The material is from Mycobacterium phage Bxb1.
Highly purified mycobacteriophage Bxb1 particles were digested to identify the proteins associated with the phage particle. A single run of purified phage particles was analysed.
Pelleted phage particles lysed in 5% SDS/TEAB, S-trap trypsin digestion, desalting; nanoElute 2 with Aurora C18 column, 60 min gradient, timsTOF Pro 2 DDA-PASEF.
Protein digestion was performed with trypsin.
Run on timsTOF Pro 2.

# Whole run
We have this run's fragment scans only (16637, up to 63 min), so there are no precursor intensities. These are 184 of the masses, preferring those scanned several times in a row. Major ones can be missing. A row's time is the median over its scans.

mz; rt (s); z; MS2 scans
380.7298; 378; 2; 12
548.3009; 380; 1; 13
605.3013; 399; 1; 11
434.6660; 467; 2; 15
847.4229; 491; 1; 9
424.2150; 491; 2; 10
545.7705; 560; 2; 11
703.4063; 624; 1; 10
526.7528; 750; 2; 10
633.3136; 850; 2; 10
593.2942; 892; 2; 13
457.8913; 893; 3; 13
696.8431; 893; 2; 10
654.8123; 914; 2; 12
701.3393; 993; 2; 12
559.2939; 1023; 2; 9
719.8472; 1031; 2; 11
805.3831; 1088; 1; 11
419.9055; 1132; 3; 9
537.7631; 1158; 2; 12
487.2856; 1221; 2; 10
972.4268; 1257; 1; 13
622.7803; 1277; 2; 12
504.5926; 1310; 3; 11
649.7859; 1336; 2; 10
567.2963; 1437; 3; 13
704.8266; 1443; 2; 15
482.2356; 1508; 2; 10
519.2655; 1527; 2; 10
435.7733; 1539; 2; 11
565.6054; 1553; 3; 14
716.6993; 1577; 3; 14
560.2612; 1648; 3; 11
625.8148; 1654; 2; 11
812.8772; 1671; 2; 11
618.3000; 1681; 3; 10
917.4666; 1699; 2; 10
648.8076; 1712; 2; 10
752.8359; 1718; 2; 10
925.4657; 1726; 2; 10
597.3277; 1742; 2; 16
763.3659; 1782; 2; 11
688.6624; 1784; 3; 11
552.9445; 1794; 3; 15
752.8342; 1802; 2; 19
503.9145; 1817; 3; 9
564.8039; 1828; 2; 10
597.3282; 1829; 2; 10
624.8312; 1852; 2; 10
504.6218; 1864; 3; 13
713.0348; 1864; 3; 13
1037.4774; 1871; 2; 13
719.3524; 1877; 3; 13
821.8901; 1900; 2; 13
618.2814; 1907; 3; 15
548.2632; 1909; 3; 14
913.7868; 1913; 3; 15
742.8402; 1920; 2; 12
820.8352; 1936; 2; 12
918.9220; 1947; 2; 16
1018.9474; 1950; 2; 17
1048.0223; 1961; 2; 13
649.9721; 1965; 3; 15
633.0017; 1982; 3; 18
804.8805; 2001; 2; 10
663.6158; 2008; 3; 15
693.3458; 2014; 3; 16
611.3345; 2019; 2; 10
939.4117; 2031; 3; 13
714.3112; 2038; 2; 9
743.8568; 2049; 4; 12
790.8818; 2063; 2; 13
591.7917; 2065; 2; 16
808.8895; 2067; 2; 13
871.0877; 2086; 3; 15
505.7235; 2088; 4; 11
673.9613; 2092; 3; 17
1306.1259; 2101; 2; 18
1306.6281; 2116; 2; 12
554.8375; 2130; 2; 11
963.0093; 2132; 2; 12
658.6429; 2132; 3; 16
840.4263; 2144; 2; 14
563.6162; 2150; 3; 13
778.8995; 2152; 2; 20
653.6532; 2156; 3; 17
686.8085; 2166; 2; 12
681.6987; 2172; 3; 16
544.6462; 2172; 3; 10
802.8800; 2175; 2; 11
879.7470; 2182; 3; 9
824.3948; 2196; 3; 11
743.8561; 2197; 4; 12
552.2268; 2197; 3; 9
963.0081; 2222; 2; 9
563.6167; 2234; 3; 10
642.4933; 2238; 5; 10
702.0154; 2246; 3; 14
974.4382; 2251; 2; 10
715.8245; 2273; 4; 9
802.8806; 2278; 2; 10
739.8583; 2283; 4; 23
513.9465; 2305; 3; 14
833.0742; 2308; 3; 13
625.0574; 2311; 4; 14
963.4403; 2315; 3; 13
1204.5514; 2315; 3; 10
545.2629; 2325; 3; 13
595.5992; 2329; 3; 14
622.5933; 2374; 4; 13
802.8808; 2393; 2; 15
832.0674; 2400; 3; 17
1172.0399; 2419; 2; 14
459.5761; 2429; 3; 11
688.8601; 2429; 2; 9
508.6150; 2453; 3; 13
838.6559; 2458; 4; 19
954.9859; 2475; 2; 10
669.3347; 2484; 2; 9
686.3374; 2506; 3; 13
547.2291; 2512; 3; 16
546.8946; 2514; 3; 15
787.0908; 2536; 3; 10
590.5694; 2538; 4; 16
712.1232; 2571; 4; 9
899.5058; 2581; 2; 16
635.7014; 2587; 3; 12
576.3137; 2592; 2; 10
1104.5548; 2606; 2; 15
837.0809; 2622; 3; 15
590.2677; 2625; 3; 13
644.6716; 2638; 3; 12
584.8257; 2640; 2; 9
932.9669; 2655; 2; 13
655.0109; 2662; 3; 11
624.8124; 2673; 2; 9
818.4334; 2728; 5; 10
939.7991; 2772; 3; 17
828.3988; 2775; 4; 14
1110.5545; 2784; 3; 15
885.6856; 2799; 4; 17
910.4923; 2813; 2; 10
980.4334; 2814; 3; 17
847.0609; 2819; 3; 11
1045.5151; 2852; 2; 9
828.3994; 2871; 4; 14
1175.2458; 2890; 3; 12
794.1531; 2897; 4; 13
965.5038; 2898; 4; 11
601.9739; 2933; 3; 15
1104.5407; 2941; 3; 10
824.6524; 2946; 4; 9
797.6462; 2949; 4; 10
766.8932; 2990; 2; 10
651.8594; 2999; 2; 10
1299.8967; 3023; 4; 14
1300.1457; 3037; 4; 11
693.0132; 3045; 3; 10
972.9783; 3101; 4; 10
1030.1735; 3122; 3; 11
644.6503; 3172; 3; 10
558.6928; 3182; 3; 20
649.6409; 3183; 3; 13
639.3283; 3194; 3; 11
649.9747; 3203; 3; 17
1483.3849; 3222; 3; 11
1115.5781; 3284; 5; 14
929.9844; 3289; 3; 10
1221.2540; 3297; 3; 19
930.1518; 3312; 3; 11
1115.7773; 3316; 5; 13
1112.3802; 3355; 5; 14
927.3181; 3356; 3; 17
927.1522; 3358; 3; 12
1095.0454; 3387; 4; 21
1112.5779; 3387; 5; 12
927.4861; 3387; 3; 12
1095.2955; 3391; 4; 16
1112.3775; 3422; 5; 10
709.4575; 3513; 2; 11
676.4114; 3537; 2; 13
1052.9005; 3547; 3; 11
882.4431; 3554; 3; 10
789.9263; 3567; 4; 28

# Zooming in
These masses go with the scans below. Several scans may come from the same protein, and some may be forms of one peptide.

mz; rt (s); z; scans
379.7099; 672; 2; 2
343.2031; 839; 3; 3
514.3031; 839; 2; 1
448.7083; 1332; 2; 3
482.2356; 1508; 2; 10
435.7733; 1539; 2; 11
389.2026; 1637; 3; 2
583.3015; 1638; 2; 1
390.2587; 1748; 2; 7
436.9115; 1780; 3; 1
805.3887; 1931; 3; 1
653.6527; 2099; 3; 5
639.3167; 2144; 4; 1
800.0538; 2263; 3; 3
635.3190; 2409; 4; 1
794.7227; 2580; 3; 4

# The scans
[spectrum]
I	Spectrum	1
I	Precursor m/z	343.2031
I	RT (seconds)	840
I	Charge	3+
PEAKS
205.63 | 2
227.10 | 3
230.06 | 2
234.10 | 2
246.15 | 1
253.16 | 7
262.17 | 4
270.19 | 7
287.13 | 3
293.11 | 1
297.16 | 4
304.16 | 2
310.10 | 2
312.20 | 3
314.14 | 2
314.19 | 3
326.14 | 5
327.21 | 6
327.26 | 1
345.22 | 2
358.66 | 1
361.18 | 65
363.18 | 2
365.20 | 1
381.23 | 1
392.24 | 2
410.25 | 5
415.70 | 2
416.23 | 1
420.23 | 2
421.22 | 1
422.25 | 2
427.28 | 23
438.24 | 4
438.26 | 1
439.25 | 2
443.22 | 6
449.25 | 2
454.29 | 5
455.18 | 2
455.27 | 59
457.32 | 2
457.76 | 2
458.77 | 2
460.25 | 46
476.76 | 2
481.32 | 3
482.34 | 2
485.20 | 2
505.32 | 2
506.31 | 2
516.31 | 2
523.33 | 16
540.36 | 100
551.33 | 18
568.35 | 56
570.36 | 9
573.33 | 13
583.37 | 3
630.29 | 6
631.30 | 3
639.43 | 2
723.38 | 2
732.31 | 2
Fragment matches: 304.16 = y2 +ER, 361.18 = y3 +G, 460.25 = y4 +V, 573.33 = y5 +L, 457.76 = y8++ +RGQ, 270.19 = b2 +LR, 327.21 = b3 +G, 455.27 = b4 +Q, 568.35 = b5 +L, 287.13 = y2-NH3, 443.22 = y4-NH3, 449.25 = y8-NH3++, 253.16 = b2-NH3, 438.24 = b4-NH3, 551.33 = b5-NH3, 427.28 = a4, 540.36 = a5
Putative IDs:
1) LRGQLVGER - near certain

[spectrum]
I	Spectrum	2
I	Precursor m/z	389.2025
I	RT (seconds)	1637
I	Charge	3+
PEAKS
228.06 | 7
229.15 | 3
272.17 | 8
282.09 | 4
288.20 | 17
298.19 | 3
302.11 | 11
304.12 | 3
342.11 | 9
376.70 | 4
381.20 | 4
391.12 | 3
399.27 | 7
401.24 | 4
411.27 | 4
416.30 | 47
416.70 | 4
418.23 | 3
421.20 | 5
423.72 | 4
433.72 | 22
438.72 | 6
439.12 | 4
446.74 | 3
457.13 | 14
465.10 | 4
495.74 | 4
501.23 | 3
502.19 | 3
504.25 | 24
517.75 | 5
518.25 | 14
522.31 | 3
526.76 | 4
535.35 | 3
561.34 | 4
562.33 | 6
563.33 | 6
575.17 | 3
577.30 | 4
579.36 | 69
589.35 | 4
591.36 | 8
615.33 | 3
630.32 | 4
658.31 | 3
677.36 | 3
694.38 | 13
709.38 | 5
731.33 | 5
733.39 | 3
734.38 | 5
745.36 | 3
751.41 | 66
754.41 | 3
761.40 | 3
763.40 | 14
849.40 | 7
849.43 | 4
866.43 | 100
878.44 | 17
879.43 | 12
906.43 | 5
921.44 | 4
Fragment matches: 288.20 = y2 +LR, 416.30 = y3 +K, 579.36 = y4 +Y, 694.38 = y5 +D, 751.41 = y6 +G, 866.43 = y7 +D, 433.72 = y7++, 526.76 = y8++ +W, 399.27 = y3-NH3, 562.33 = y4-NH3, 733.39 = y6-H2O, 734.38 = y6-NH3, 849.40 = y7-NH3, 272.17 = a2
Putative IDs:
1) LWDGDYKLR - near certain

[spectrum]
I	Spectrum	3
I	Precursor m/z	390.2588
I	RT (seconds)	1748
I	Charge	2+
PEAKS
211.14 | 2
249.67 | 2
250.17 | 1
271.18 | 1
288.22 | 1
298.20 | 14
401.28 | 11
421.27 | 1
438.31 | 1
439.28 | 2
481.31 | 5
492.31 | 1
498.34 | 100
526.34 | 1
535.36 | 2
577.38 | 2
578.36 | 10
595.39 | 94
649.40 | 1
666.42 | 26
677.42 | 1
Fragment matches: 401.28 = y3 +LIR, 498.34 = y4 +P, 249.67 = y4++, 595.39 = y5 +P, 298.20 = y5++, 666.42 = y6 +A, 492.31 = b5, 271.18 = y2-NH3, 481.31 = y4-NH3, 578.36 = y5-NH3, 649.40 = y6-NH3, 211.14 = int PL
Putative IDs:
1) IAPPLIR - near certain

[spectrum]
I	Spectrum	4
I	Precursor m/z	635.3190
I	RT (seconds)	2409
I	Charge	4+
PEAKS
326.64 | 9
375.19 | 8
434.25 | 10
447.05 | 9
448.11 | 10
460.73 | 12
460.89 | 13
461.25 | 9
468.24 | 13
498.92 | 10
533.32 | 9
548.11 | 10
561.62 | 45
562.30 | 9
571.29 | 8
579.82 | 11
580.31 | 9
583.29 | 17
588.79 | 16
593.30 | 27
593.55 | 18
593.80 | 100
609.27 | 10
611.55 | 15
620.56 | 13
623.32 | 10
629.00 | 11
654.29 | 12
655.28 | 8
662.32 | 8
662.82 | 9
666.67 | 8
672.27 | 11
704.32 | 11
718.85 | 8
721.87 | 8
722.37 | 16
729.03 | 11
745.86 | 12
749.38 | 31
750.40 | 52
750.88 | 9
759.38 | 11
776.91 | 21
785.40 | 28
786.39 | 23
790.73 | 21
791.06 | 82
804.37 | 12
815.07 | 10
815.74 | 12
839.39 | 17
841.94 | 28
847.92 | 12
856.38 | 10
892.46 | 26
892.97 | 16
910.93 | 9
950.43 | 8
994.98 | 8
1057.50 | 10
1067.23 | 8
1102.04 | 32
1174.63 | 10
Fragment matches: 434.25 = y3 +MKR, 533.32 = y4 +V, 749.38 = y6 +DT, 468.24 = y7++ +W, 785.40 = y13++, 841.94 = y14++ +L, 561.62 = y14+++, 892.46 = y15++ +T, 629.00 = y16+++ +T, 790.73 = y21+++, 593.30 = y21++++, 654.29 = b7, 856.38 = b9 +TT, 745.86 = b15++, 579.82 = y9-H2O++, 580.31 = y9-NH3++, 1057.50 = y18-NH3++, 994.98 = b19-NH3++, 593.55 = y21++++ iso1
Putative IDs:
1) PAPAADMTTLAGHQQLWDTVMKR - very likely

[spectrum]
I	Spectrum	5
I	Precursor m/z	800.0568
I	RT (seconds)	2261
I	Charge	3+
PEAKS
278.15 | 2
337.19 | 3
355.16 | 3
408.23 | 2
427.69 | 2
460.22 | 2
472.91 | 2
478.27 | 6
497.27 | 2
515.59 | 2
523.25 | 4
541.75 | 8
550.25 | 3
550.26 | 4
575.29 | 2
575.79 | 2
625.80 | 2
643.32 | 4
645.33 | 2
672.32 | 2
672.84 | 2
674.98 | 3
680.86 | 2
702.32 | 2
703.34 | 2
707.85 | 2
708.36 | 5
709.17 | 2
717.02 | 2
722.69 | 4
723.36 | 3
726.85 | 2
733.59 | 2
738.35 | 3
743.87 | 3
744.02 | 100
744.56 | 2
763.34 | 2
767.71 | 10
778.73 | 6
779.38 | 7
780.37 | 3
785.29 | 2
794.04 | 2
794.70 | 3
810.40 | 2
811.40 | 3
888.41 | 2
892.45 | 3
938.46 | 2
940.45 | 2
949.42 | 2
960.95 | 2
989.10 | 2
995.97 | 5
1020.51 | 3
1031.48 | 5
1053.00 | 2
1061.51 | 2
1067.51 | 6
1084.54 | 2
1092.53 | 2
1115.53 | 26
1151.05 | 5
Fragment matches: 278.15 = y2 +MK, 478.27 = y4 +TV, 779.38 = y6 +WD, 892.45 = y7 +L, 1020.51 = y8 +Q, 643.32 = y10++ +HQ, 938.46 = y16++, 995.97 = y17++ +D, 1031.48 = y18++ +A, 1115.53 = y20++ +PA, 744.02 = y20+++, 1151.05 = y21++ +A, 767.71 = y21+++, 337.19 = b4, 408.23 = b5 +A, 523.25 = b6 +D, 625.80 = b13++, 810.40 = b16++ +QQL, 960.95 = b18++ +WD, 575.29 = y5-H2O, 778.73 = prec-CH4SO+++, 794.04 = prec-H2O+++, 355.16 = int PAAD
Putative IDs:
1) PAPAADM[+15.9949]TTLAGHQQLWDTVMK - near certain

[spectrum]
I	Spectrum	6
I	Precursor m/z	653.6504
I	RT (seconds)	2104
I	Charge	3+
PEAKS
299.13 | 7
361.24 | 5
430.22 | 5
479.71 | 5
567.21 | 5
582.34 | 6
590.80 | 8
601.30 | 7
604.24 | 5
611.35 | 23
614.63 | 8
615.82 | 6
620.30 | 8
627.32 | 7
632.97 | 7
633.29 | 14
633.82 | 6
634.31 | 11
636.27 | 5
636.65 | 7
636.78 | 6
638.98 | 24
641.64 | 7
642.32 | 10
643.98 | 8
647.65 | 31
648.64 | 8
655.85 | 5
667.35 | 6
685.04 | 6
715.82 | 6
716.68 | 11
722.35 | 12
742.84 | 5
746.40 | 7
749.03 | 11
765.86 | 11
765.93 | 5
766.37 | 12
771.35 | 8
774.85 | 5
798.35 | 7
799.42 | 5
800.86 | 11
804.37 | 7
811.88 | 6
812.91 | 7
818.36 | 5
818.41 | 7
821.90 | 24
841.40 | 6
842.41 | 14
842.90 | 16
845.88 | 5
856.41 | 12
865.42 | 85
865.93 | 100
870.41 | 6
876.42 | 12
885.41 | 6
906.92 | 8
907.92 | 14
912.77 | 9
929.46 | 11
Fragment matches: nothing assigned
Putative IDs: no confident match

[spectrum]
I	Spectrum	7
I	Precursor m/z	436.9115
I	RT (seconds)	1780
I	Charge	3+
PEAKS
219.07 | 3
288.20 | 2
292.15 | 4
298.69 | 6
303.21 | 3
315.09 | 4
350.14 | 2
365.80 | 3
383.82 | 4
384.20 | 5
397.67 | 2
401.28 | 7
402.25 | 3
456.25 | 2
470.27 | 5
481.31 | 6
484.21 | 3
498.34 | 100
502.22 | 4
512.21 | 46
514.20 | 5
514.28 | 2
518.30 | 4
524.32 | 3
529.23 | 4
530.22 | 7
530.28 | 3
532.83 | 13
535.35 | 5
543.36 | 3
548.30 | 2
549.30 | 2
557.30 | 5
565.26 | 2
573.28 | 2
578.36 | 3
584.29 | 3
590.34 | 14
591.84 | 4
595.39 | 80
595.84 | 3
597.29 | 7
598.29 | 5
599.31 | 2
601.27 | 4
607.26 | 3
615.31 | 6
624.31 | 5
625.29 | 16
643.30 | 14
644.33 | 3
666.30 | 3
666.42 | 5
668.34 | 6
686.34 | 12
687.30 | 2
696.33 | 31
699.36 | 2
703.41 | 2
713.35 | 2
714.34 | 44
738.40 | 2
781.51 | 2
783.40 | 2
Against scan 3, the neutral mass is about 529.21 Da heavier. Recurring here: that scan's y3, y4, y5 and y6.
Fragment matches: 288.20 = y2 +IR, 401.28 = y3 +L, 498.34 = y4 +P, 595.39 = y5 +P, 666.42 = y6 +A, 532.83 = y9++ +ERI, 590.34 = y10++ +D, 530.22 = b4, 643.30 = b5 +I, 714.34 = b6 +A, 481.31 = y4-NH3, 578.36 = y5-NH3, 524.32 = y9-NH3++, 512.21 = b4-H2O, 625.29 = b5-H2O, 696.33 = b6-H2O, 615.31 = a5, 686.34 = a6, 470.27 = int ERIA
Putative IDs:
1) EDERIAPPLIR - near certain

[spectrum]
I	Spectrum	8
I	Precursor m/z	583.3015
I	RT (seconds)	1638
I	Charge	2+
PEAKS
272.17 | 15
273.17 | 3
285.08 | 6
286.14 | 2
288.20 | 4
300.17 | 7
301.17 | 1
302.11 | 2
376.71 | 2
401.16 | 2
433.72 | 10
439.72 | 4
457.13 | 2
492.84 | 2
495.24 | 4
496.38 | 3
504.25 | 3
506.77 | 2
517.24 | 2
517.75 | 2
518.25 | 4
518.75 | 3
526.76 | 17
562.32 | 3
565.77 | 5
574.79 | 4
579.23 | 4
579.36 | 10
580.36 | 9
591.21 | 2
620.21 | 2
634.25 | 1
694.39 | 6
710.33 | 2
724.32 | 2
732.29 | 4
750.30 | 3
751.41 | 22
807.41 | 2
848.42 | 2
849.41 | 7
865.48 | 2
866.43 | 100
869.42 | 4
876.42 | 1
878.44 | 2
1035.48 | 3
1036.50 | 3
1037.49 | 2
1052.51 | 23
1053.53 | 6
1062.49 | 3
Same neutral mass as scan 2, in a different charge state and at about the same time. Shared peaks include scan 2's y2, y4, y5, y6, y7, y7++ and y8++.
Fragment matches: 288.20 = y2 +LR, 579.36 = y4 +YK, 694.39 = y5 +D, 751.41 = y6 +G, 866.43 = y7 +D, 433.72 = y7++, 1052.51 = y8 +W, 526.76 = y8++, 300.17 = b2 +LW, 750.30 = b6, 562.32 = y4-NH3, 848.42 = y7-H2O, 849.41 = y7-NH3, 1035.48 = y8-NH3, 517.75 = y8-H2O++, 518.25 = y8-NH3++, 732.29 = b6-H2O, 272.17 = a2, 574.79 = prec-NH3++, 302.11 = int WD
Putative IDs:
1) LWDGDYKLR - near certain

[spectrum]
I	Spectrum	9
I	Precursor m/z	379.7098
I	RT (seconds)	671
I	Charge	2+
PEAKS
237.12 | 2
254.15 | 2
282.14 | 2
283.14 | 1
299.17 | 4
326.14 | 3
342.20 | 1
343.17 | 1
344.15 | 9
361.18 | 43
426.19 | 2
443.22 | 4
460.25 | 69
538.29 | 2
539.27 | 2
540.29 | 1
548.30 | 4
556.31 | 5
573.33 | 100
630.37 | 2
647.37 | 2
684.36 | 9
Compared with scan 1, the neutral mass is about 269.18 Da lighter. Recurring here: scan 1's y3, y4 and y5. Shifted by that mass: scan 1's b5 to 299.17 (b3 here).
Fragment matches: 361.18 = y3 +GER, 460.25 = y4 +V, 573.33 = y5 +L, 299.17 = b3 +GQL, 343.17 = y3-H2O, 344.15 = y3-NH3, 443.22 = y4-NH3, 556.31 = y5-NH3, 684.36 = y6-NH3, 342.20 = y6-H2O++, 282.14 = b3-NH3
Putative IDs:
1) GQLVGER - near certain

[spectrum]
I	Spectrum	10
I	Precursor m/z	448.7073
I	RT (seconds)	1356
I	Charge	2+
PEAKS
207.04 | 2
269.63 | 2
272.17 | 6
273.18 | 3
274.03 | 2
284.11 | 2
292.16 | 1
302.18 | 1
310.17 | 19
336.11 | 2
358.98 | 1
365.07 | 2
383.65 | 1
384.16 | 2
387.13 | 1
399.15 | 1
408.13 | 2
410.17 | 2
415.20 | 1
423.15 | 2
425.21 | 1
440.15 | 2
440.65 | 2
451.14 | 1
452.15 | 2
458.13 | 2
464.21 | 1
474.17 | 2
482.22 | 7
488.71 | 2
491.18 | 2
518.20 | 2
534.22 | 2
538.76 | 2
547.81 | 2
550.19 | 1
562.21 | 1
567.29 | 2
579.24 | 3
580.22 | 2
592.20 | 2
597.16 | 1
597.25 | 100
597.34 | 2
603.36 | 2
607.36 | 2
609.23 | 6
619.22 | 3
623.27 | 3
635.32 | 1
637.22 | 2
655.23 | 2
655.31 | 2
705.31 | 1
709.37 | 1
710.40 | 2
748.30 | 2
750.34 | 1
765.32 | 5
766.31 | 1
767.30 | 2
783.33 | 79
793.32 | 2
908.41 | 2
Against scan 2, this peptide measures about 269.19 Da lighter. Moved by the same mass: scan 2's y4 to 310.17 (y2 here), y5 to 425.21 (y3 here), y6 to 482.22 (y4 here), y7 to 597.25 (y5 here).
Fragment matches: 310.17 = y2 +YK, 425.21 = y3 +D, 482.22 = y4 +G, 597.25 = y5 +D, 783.33 = y6 +W, 415.20 = b3 +LWD, 292.16 = y2-H2O, 464.21 = y4-H2O, 579.24 = y5-H2O, 580.22 = y5-NH3, 765.32 = y6-H2O, 451.14 = int DGDY
Putative IDs:
1) LWDGDYK - near certain

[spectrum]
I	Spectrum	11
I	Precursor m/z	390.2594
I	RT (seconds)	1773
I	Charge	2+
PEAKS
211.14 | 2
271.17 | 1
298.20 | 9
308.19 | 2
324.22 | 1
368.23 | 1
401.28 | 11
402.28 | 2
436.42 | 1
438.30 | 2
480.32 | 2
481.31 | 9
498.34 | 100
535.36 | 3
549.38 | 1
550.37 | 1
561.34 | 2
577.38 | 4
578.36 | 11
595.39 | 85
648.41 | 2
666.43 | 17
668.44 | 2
The same precursor as scan 3 and at about the same time. Recurring here: scan 3's y3, y4, y5, y5++ and y6.
Fragment matches: 401.28 = y3 +LIR, 498.34 = y4 +P, 595.39 = y5 +P, 298.20 = y5++, 666.43 = y6 +A, 271.17 = y2-NH3, 481.31 = y4-NH3, 578.36 = y5-NH3, 211.14 = int PL, 308.19 = int PPL
Putative IDs:
1) IAPPLIR - near certain

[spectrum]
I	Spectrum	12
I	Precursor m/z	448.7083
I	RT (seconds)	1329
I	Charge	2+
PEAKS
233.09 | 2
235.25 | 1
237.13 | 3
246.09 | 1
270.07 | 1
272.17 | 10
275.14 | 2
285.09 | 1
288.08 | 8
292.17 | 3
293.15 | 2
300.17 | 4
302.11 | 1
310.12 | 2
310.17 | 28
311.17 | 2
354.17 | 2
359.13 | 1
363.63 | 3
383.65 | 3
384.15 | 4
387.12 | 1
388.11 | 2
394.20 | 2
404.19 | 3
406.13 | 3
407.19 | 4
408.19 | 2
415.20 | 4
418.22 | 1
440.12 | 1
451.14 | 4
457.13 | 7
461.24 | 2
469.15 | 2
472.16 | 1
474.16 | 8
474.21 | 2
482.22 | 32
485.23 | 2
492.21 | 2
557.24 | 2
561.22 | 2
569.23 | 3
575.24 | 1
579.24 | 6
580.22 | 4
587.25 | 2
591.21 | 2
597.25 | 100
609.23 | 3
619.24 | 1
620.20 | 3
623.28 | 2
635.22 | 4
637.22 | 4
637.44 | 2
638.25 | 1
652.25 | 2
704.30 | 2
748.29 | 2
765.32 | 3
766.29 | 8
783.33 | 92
Same precursor as scan 10 and at about the same time. The peaks in common include scan 10's b3, y2, y4, y5 and y6.
Fragment matches: 310.17 = y2 +YK, 482.22 = y4 +GD, 597.25 = y5 +D, 783.33 = y6 +W, 300.17 = b2 +LW, 415.20 = b3 +D, 587.25 = b5 +GD, 293.15 = y2-NH3, 407.19 = y3-H2O, 579.24 = y5-H2O, 580.22 = y5-NH3, 765.32 = y6-H2O, 766.29 = y6-NH3, 383.65 = y6-NH3++, 569.23 = b5-H2O, 272.17 = a2, 288.08 = int DGD, 302.11 = int WD, 359.13 = int WDG, 451.14 = int DGDY, 474.16 = int WDGD
Putative IDs:
1) LWDGDYK - near certain

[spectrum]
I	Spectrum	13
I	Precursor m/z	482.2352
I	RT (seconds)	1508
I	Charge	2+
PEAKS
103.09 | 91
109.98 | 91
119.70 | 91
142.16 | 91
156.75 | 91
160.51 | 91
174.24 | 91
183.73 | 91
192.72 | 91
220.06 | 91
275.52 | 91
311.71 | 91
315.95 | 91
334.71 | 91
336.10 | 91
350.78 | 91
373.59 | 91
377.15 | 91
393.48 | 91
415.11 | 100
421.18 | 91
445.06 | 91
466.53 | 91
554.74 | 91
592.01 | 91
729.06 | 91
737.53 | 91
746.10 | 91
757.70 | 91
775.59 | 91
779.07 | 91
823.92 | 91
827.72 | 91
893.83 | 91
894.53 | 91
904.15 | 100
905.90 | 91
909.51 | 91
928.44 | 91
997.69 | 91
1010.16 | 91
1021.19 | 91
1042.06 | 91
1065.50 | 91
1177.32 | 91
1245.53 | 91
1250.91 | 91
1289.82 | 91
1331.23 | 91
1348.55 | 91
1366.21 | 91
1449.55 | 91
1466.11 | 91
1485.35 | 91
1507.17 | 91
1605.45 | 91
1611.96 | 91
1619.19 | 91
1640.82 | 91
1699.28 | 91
Fragment matches: nothing assigned
Putative IDs: unassigned

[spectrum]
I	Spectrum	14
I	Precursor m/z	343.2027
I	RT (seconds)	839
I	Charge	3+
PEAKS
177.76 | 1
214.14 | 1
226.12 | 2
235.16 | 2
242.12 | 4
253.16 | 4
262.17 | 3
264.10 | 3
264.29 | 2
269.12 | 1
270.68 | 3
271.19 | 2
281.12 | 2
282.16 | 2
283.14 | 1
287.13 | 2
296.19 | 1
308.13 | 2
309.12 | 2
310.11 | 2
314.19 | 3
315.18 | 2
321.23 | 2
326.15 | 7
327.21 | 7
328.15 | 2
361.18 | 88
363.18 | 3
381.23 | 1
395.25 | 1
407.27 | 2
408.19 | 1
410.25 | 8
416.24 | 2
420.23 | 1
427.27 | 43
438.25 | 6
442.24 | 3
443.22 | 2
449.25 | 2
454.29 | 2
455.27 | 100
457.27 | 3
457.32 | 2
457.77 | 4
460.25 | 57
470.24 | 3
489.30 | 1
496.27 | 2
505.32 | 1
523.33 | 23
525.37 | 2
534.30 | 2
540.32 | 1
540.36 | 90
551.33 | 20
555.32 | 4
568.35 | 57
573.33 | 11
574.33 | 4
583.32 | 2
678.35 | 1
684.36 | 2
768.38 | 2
The same precursor as scan 1 and at about the same time. Recurring here: scan 1's b3, b4, b5, y3, y4 and y5.
Fragment matches: 361.18 = y3 +GER, 460.25 = y4 +V, 573.33 = y5 +L, 327.21 = b3 +LRG, 455.27 = b4 +Q, 568.35 = b5 +L, 287.13 = y2-NH3, 442.24 = y4-H2O, 443.22 = y4-NH3, 555.32 = y5-H2O, 684.36 = y6-NH3, 449.25 = y8-NH3++, 253.16 = b2-NH3, 438.25 = b4-NH3, 551.33 = b5-NH3, 427.27 = a4, 540.36 = a5
Putative IDs:
1) LRGQLVGER - near certain

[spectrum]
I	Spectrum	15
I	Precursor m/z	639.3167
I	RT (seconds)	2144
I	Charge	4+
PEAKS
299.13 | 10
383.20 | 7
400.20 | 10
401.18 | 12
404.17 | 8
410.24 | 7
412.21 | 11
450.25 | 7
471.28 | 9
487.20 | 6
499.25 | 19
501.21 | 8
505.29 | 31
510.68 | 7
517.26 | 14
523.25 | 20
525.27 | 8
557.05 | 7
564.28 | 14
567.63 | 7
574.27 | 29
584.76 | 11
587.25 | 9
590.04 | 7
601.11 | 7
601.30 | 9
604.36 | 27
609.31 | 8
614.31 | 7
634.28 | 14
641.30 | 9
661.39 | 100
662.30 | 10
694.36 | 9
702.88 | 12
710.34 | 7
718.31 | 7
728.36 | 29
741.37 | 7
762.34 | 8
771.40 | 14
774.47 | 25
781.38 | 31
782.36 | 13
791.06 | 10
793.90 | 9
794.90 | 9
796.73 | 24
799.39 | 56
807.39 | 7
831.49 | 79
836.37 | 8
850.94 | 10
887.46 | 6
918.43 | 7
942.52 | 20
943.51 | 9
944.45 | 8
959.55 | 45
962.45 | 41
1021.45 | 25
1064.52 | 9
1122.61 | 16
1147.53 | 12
Fragment matches: 450.25 = y3 +M[+15.9949]KR, 383.20 = y6++ +DTV, 523.25 = b6, 793.90 = b16-NH3++, 944.45 = b18-NH3++
Putative IDs:
1) PAPAADMTTLAGHQQLWDTVM[+15.9949]KR - toss-up

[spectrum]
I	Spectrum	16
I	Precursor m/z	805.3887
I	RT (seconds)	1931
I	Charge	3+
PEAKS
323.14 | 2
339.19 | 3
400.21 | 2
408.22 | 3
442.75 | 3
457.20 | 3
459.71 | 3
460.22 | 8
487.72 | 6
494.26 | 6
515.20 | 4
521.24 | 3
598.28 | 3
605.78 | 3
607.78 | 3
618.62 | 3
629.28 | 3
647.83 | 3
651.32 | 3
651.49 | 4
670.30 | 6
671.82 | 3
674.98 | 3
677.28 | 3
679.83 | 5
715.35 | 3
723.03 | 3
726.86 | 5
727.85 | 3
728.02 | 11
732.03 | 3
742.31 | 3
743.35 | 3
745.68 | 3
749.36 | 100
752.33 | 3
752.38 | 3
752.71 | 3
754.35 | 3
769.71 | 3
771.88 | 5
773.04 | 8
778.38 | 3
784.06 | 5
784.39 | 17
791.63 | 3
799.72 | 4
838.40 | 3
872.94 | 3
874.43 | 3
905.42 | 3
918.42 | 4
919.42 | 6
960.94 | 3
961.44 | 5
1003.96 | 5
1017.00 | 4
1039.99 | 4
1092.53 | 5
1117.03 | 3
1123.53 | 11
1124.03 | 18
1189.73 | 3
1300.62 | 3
Compared with scan 5, the neutral mass is about 16.00 Da heavier. Recurring here: that scan's b5 and b18++. Moved by the same mass, divided by the ion's charge: that scan's y4 to 494.26, y10++ to 651.32, y17++ to 1003.96, y20++ to 1123.53, y20+++ to 749.36.
Fragment matches: 494.26 = y4, 651.32 = y10++, 679.83 = y11++ +G, 715.35 = y12++ +A, 771.88 = y13++ +L, 872.94 = y15++ +TT, 1003.96 = y17++ +DM[+15.9949], 1123.53 = y20++ +PAA, 749.36 = y20+++, 773.04 = y21+++ +A, 408.22 = b5, 670.30 = b7 +DM[+15.9949], 960.94 = b18++, 647.83 = y11-CH4SO++, 799.72 = prec-NH3+++, 961.44 = b18++ iso1, 1124.03 = y20++ iso1
Putative IDs:
1) PAPAADM[+15.9949]TTLAGHQQLWDTVM[+15.9949]K - very likely

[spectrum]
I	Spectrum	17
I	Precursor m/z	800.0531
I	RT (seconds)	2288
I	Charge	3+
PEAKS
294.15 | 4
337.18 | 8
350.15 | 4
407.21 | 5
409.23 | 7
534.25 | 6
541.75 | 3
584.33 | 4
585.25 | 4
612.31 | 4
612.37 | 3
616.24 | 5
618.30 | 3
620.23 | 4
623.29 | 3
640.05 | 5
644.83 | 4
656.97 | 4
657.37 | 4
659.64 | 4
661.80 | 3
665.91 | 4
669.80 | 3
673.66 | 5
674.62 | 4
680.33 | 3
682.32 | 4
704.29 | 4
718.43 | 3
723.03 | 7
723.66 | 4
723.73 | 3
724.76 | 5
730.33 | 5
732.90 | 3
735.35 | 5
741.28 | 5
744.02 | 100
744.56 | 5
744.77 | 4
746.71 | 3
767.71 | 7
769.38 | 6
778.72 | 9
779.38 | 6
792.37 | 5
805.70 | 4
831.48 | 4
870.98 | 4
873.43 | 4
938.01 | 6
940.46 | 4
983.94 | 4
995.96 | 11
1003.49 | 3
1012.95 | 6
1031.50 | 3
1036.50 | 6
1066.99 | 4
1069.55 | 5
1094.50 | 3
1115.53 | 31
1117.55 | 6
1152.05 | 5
Fragment matches: 779.38 = y6, 995.96 = y17++, 1031.50 = y18++ +A, 1066.99 = y19++ +A, 1115.53 = y20++ +P, 744.02 = y20+++, 337.18 = b4, 1003.49 = y8-NH3, 778.72 = prec-CH4SO+++
Putative IDs:
1) PAPAADM[+15.9949]TTLAGHQQLWDTVMK - long shot
2) PAPAADMTTLAGHQQLWDTVM[+15.9949]K - long shot
The doubt is over which residue is modified.

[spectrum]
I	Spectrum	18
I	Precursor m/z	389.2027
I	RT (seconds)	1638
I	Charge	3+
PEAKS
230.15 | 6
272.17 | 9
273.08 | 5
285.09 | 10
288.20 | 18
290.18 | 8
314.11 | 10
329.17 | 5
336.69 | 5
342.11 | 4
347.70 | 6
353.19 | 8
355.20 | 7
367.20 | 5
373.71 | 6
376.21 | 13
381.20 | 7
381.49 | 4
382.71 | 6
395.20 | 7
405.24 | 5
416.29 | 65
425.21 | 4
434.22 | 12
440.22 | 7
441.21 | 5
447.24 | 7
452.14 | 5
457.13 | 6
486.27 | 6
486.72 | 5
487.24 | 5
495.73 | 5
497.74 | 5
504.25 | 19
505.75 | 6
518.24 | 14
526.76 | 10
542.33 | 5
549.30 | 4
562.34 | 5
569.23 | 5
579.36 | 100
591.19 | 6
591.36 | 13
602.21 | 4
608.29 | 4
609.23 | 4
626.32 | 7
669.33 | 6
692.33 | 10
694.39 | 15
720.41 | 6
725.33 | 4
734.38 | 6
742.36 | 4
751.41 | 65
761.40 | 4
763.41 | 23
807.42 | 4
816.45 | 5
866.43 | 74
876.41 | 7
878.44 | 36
The same precursor as scan 2 and at about the same time. Shared peaks include scan 2's y2, y3, y4, y5, y6, y7 and y8++.
Fragment matches: 288.20 = y2 +LR, 416.29 = y3 +K, 579.36 = y4 +Y, 290.18 = y4++, 694.39 = y5 +D, 347.70 = y5++, 751.41 = y6 +G, 376.21 = y6++, 866.43 = y7 +D, 526.76 = y8++ +W, 562.34 = y4-NH3, 734.38 = y6-NH3, 367.20 = y6-H2O++, 425.21 = y7-NH3++, 518.24 = y8-NH3++, 569.23 = b5-H2O, 487.24 = b8-H2O++, 272.17 = a2
Putative IDs:
1) LWDGDYKLR - near certain

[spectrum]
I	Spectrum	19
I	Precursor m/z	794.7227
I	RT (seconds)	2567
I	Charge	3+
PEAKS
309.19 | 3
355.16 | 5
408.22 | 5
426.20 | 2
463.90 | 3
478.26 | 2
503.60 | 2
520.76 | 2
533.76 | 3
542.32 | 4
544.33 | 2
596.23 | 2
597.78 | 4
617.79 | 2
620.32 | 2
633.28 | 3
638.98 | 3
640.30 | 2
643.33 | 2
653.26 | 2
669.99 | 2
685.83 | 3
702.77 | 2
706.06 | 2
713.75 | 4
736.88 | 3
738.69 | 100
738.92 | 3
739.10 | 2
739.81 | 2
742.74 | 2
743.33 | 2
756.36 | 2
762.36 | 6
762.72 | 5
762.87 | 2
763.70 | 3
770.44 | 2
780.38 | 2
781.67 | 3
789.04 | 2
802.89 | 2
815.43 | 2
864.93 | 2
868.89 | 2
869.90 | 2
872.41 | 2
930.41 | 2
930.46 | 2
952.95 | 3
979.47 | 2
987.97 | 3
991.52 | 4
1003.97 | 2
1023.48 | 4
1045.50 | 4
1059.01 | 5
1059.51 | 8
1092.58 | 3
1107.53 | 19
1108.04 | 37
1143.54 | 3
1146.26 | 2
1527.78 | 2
Against scan 5, the neutral mass is about 16.00 Da lighter. Shared peaks include scan 5's b5, y4 and y10++. Moved by the same mass, divided by the ion's charge: that scan's b13++ to 617.79, b18++ to 952.95, y16++ to 930.46, y17++ to 987.97, y18++ to 1023.48.
Fragment matches: 478.26 = y4, 643.33 = y10++, 864.93 = y15++, 930.46 = y16++ +M, 987.97 = y17++ +D, 1023.48 = y18++ +A, 1059.01 = y19++ +A, 1107.53 = y20++ +P, 738.69 = y20+++, 408.22 = b5, 617.79 = b13++, 952.95 = b18++, 762.36 = y6-NH3, 979.47 = y17-NH3++, 789.04 = prec-NH3+++, 1059.51 = y19++ iso1, 1108.04 = y20++ iso1
Putative IDs:
1) PAPAADMTTLAGHQQLWDTVMK - very likely

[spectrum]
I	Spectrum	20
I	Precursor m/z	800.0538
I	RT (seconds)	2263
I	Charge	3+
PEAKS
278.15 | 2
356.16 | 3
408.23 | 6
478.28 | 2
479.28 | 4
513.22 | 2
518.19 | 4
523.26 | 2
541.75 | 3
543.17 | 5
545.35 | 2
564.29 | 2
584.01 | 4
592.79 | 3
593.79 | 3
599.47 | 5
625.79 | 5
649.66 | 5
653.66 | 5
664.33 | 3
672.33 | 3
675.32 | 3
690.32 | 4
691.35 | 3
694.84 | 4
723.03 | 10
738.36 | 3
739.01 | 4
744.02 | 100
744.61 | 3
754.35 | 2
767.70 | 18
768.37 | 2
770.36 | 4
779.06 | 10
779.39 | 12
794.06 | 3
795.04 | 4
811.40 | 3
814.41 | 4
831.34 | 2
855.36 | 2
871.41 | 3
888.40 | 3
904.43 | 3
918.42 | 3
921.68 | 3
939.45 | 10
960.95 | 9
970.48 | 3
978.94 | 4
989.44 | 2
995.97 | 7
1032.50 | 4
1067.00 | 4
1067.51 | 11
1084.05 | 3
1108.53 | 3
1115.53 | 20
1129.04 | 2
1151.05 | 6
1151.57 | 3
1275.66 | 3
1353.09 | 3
Same precursor as scan 5 and at about the same time. The peaks in common include scan 5's y2, y4, y6, y17++, y20++, y20+++, y21++ and y21+++.
Fragment matches: 278.15 = y2 +MK, 478.28 = y4 +TV, 779.39 = y6 +WD, 814.41 = y14++, 995.97 = y17++ +DM[+15.9949]T, 1067.00 = y19++ +AA, 1115.53 = y20++ +P, 744.02 = y20+++, 1151.05 = y21++ +A, 767.70 = y21+++, 408.23 = b5, 523.26 = b6 +D, 625.79 = b13++, 960.95 = b18++, 794.06 = prec-H2O+++
Putative IDs:
1) PAPAADM[+15.9949]TTLAGHQQLWDTVMK - very likely

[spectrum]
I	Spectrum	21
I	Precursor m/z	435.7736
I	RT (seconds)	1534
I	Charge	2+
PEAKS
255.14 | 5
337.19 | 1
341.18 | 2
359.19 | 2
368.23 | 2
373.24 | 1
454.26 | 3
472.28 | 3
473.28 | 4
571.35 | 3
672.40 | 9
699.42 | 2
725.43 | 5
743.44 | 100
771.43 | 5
Fragment matches: nothing assigned
Putative IDs: no peptide assigned

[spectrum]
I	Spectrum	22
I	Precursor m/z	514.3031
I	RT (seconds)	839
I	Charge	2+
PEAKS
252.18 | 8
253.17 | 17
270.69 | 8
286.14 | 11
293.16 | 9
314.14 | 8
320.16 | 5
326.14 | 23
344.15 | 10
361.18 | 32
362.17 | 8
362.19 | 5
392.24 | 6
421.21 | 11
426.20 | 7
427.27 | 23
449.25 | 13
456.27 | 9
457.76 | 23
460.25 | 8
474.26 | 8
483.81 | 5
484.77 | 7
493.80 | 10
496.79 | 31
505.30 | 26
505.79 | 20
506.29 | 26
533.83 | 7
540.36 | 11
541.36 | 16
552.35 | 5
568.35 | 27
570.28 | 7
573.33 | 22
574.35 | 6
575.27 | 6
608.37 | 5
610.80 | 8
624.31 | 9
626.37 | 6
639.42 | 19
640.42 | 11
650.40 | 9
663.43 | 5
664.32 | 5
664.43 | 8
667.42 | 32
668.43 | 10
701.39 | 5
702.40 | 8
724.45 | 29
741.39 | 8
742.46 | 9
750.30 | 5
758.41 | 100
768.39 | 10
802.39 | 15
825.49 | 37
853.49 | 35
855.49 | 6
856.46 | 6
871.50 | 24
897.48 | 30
Same neutral mass as scan 1, at another charge and at about the same time. Shared peaks include that scan's b5, y3, y4, y5 and y8++.
Fragment matches: 361.18 = y3 +GER, 460.25 = y4 +V, 573.33 = y5 +L, 701.39 = y6 +Q, 758.41 = y7 +G, 457.76 = y8++ +R, 568.35 = b5, 667.42 = b6 +V, 724.45 = b7 +G, 853.49 = b8 +E, 741.39 = y7-NH3, 897.48 = y8-NH3, 449.25 = y8-NH3++, 253.17 = b2-NH3, 650.40 = b6-NH3, 540.36 = a5, 639.42 = a6, 825.49 = a8, 505.30 = prec-H2O++, 505.79 = prec-NH3++, 286.14 = int VGE
Putative IDs:
1) LRGQLVGER - near certain

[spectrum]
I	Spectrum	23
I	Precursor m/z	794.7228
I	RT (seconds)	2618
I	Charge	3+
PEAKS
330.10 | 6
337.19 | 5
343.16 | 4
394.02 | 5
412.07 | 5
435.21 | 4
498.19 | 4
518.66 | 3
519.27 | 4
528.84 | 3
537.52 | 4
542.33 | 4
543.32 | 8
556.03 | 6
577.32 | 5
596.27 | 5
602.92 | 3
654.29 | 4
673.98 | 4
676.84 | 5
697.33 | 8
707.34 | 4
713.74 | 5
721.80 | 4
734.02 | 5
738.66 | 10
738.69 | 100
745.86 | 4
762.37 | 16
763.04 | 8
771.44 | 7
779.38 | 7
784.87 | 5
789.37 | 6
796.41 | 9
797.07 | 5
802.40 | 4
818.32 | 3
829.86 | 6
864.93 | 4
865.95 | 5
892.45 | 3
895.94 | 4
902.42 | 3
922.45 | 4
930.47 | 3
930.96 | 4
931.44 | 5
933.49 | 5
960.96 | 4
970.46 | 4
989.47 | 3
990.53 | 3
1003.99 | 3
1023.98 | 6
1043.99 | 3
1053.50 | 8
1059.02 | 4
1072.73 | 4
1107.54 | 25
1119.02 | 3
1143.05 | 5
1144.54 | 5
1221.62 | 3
The same precursor as scan 19. Recurring here: scan 19's y15++, y16++, y19++, y20++ and y20+++.
Fragment matches: 779.38 = y6, 892.45 = y7 +L, 864.93 = y15++, 930.47 = y16++ +M, 1059.02 = y19++ +AAD, 1107.54 = y20++ +P, 738.69 = y20+++, 1143.05 = y21++ +A, 762.37 = y21+++, 337.19 = b4, 654.29 = b7 +ADM, 745.86 = b15++, 802.40 = b16++ +L, 1043.99 = b20-H2O++
Putative IDs:
1) PAPAADMTTLAGHQQLWDTVMK - very likely

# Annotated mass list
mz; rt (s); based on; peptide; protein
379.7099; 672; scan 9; GQLVGER; Minor tail protein (Q9B096)
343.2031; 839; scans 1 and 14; LRGQLVGER; Minor tail protein (Q9B096)
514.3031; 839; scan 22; LRGQLVGER; Minor tail protein (Q9B096)
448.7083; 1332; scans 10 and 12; LWDGDYK; Minor tail protein (Q9B096)
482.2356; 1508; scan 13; unassigned; -
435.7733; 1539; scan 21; unassigned; -
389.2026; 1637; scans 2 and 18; LWDGDYKLR; Minor tail protein (Q9B096)
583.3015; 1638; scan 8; LWDGDYKLR; Minor tail protein (Q9B096)
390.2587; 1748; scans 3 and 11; IAPPLIR; Minor tail protein (Q9B096)
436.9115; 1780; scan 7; EDERIAPPLIR; Minor tail protein (Q9B096)
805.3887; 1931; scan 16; PAPAADM[+15.9949]TTLAGHQQLWDTVM[+15.9949]K; Minor tail protein (Q9B096)
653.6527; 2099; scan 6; unassigned; -
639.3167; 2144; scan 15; PAPAADMTTLAGHQQLWDTVM[+15.9949]KR (uncertain); Minor tail protein (Q9B096), if the peptide is right
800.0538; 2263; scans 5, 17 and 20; PAPAADM[+15.9949]TTLAGHQQLWDTVMK; Minor tail protein (Q9B096)
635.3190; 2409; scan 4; PAPAADMTTLAGHQQLWDTVMKR; Minor tail protein (Q9B096)
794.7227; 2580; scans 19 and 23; PAPAADMTTLAGHQQLWDTVMK; Minor tail protein (Q9B096)

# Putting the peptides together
- Scans 1, 2, 3, 4, 5, 7, 8, 9, 10, 11, 12, 14, 16, 18, 19, 20, 22 and 23: 8 peptides of Minor tail protein (25, Q9B096). These scans cover residues 2-24 and 29-55 of its 600 residues. Scans 15 and 17 may belong here too.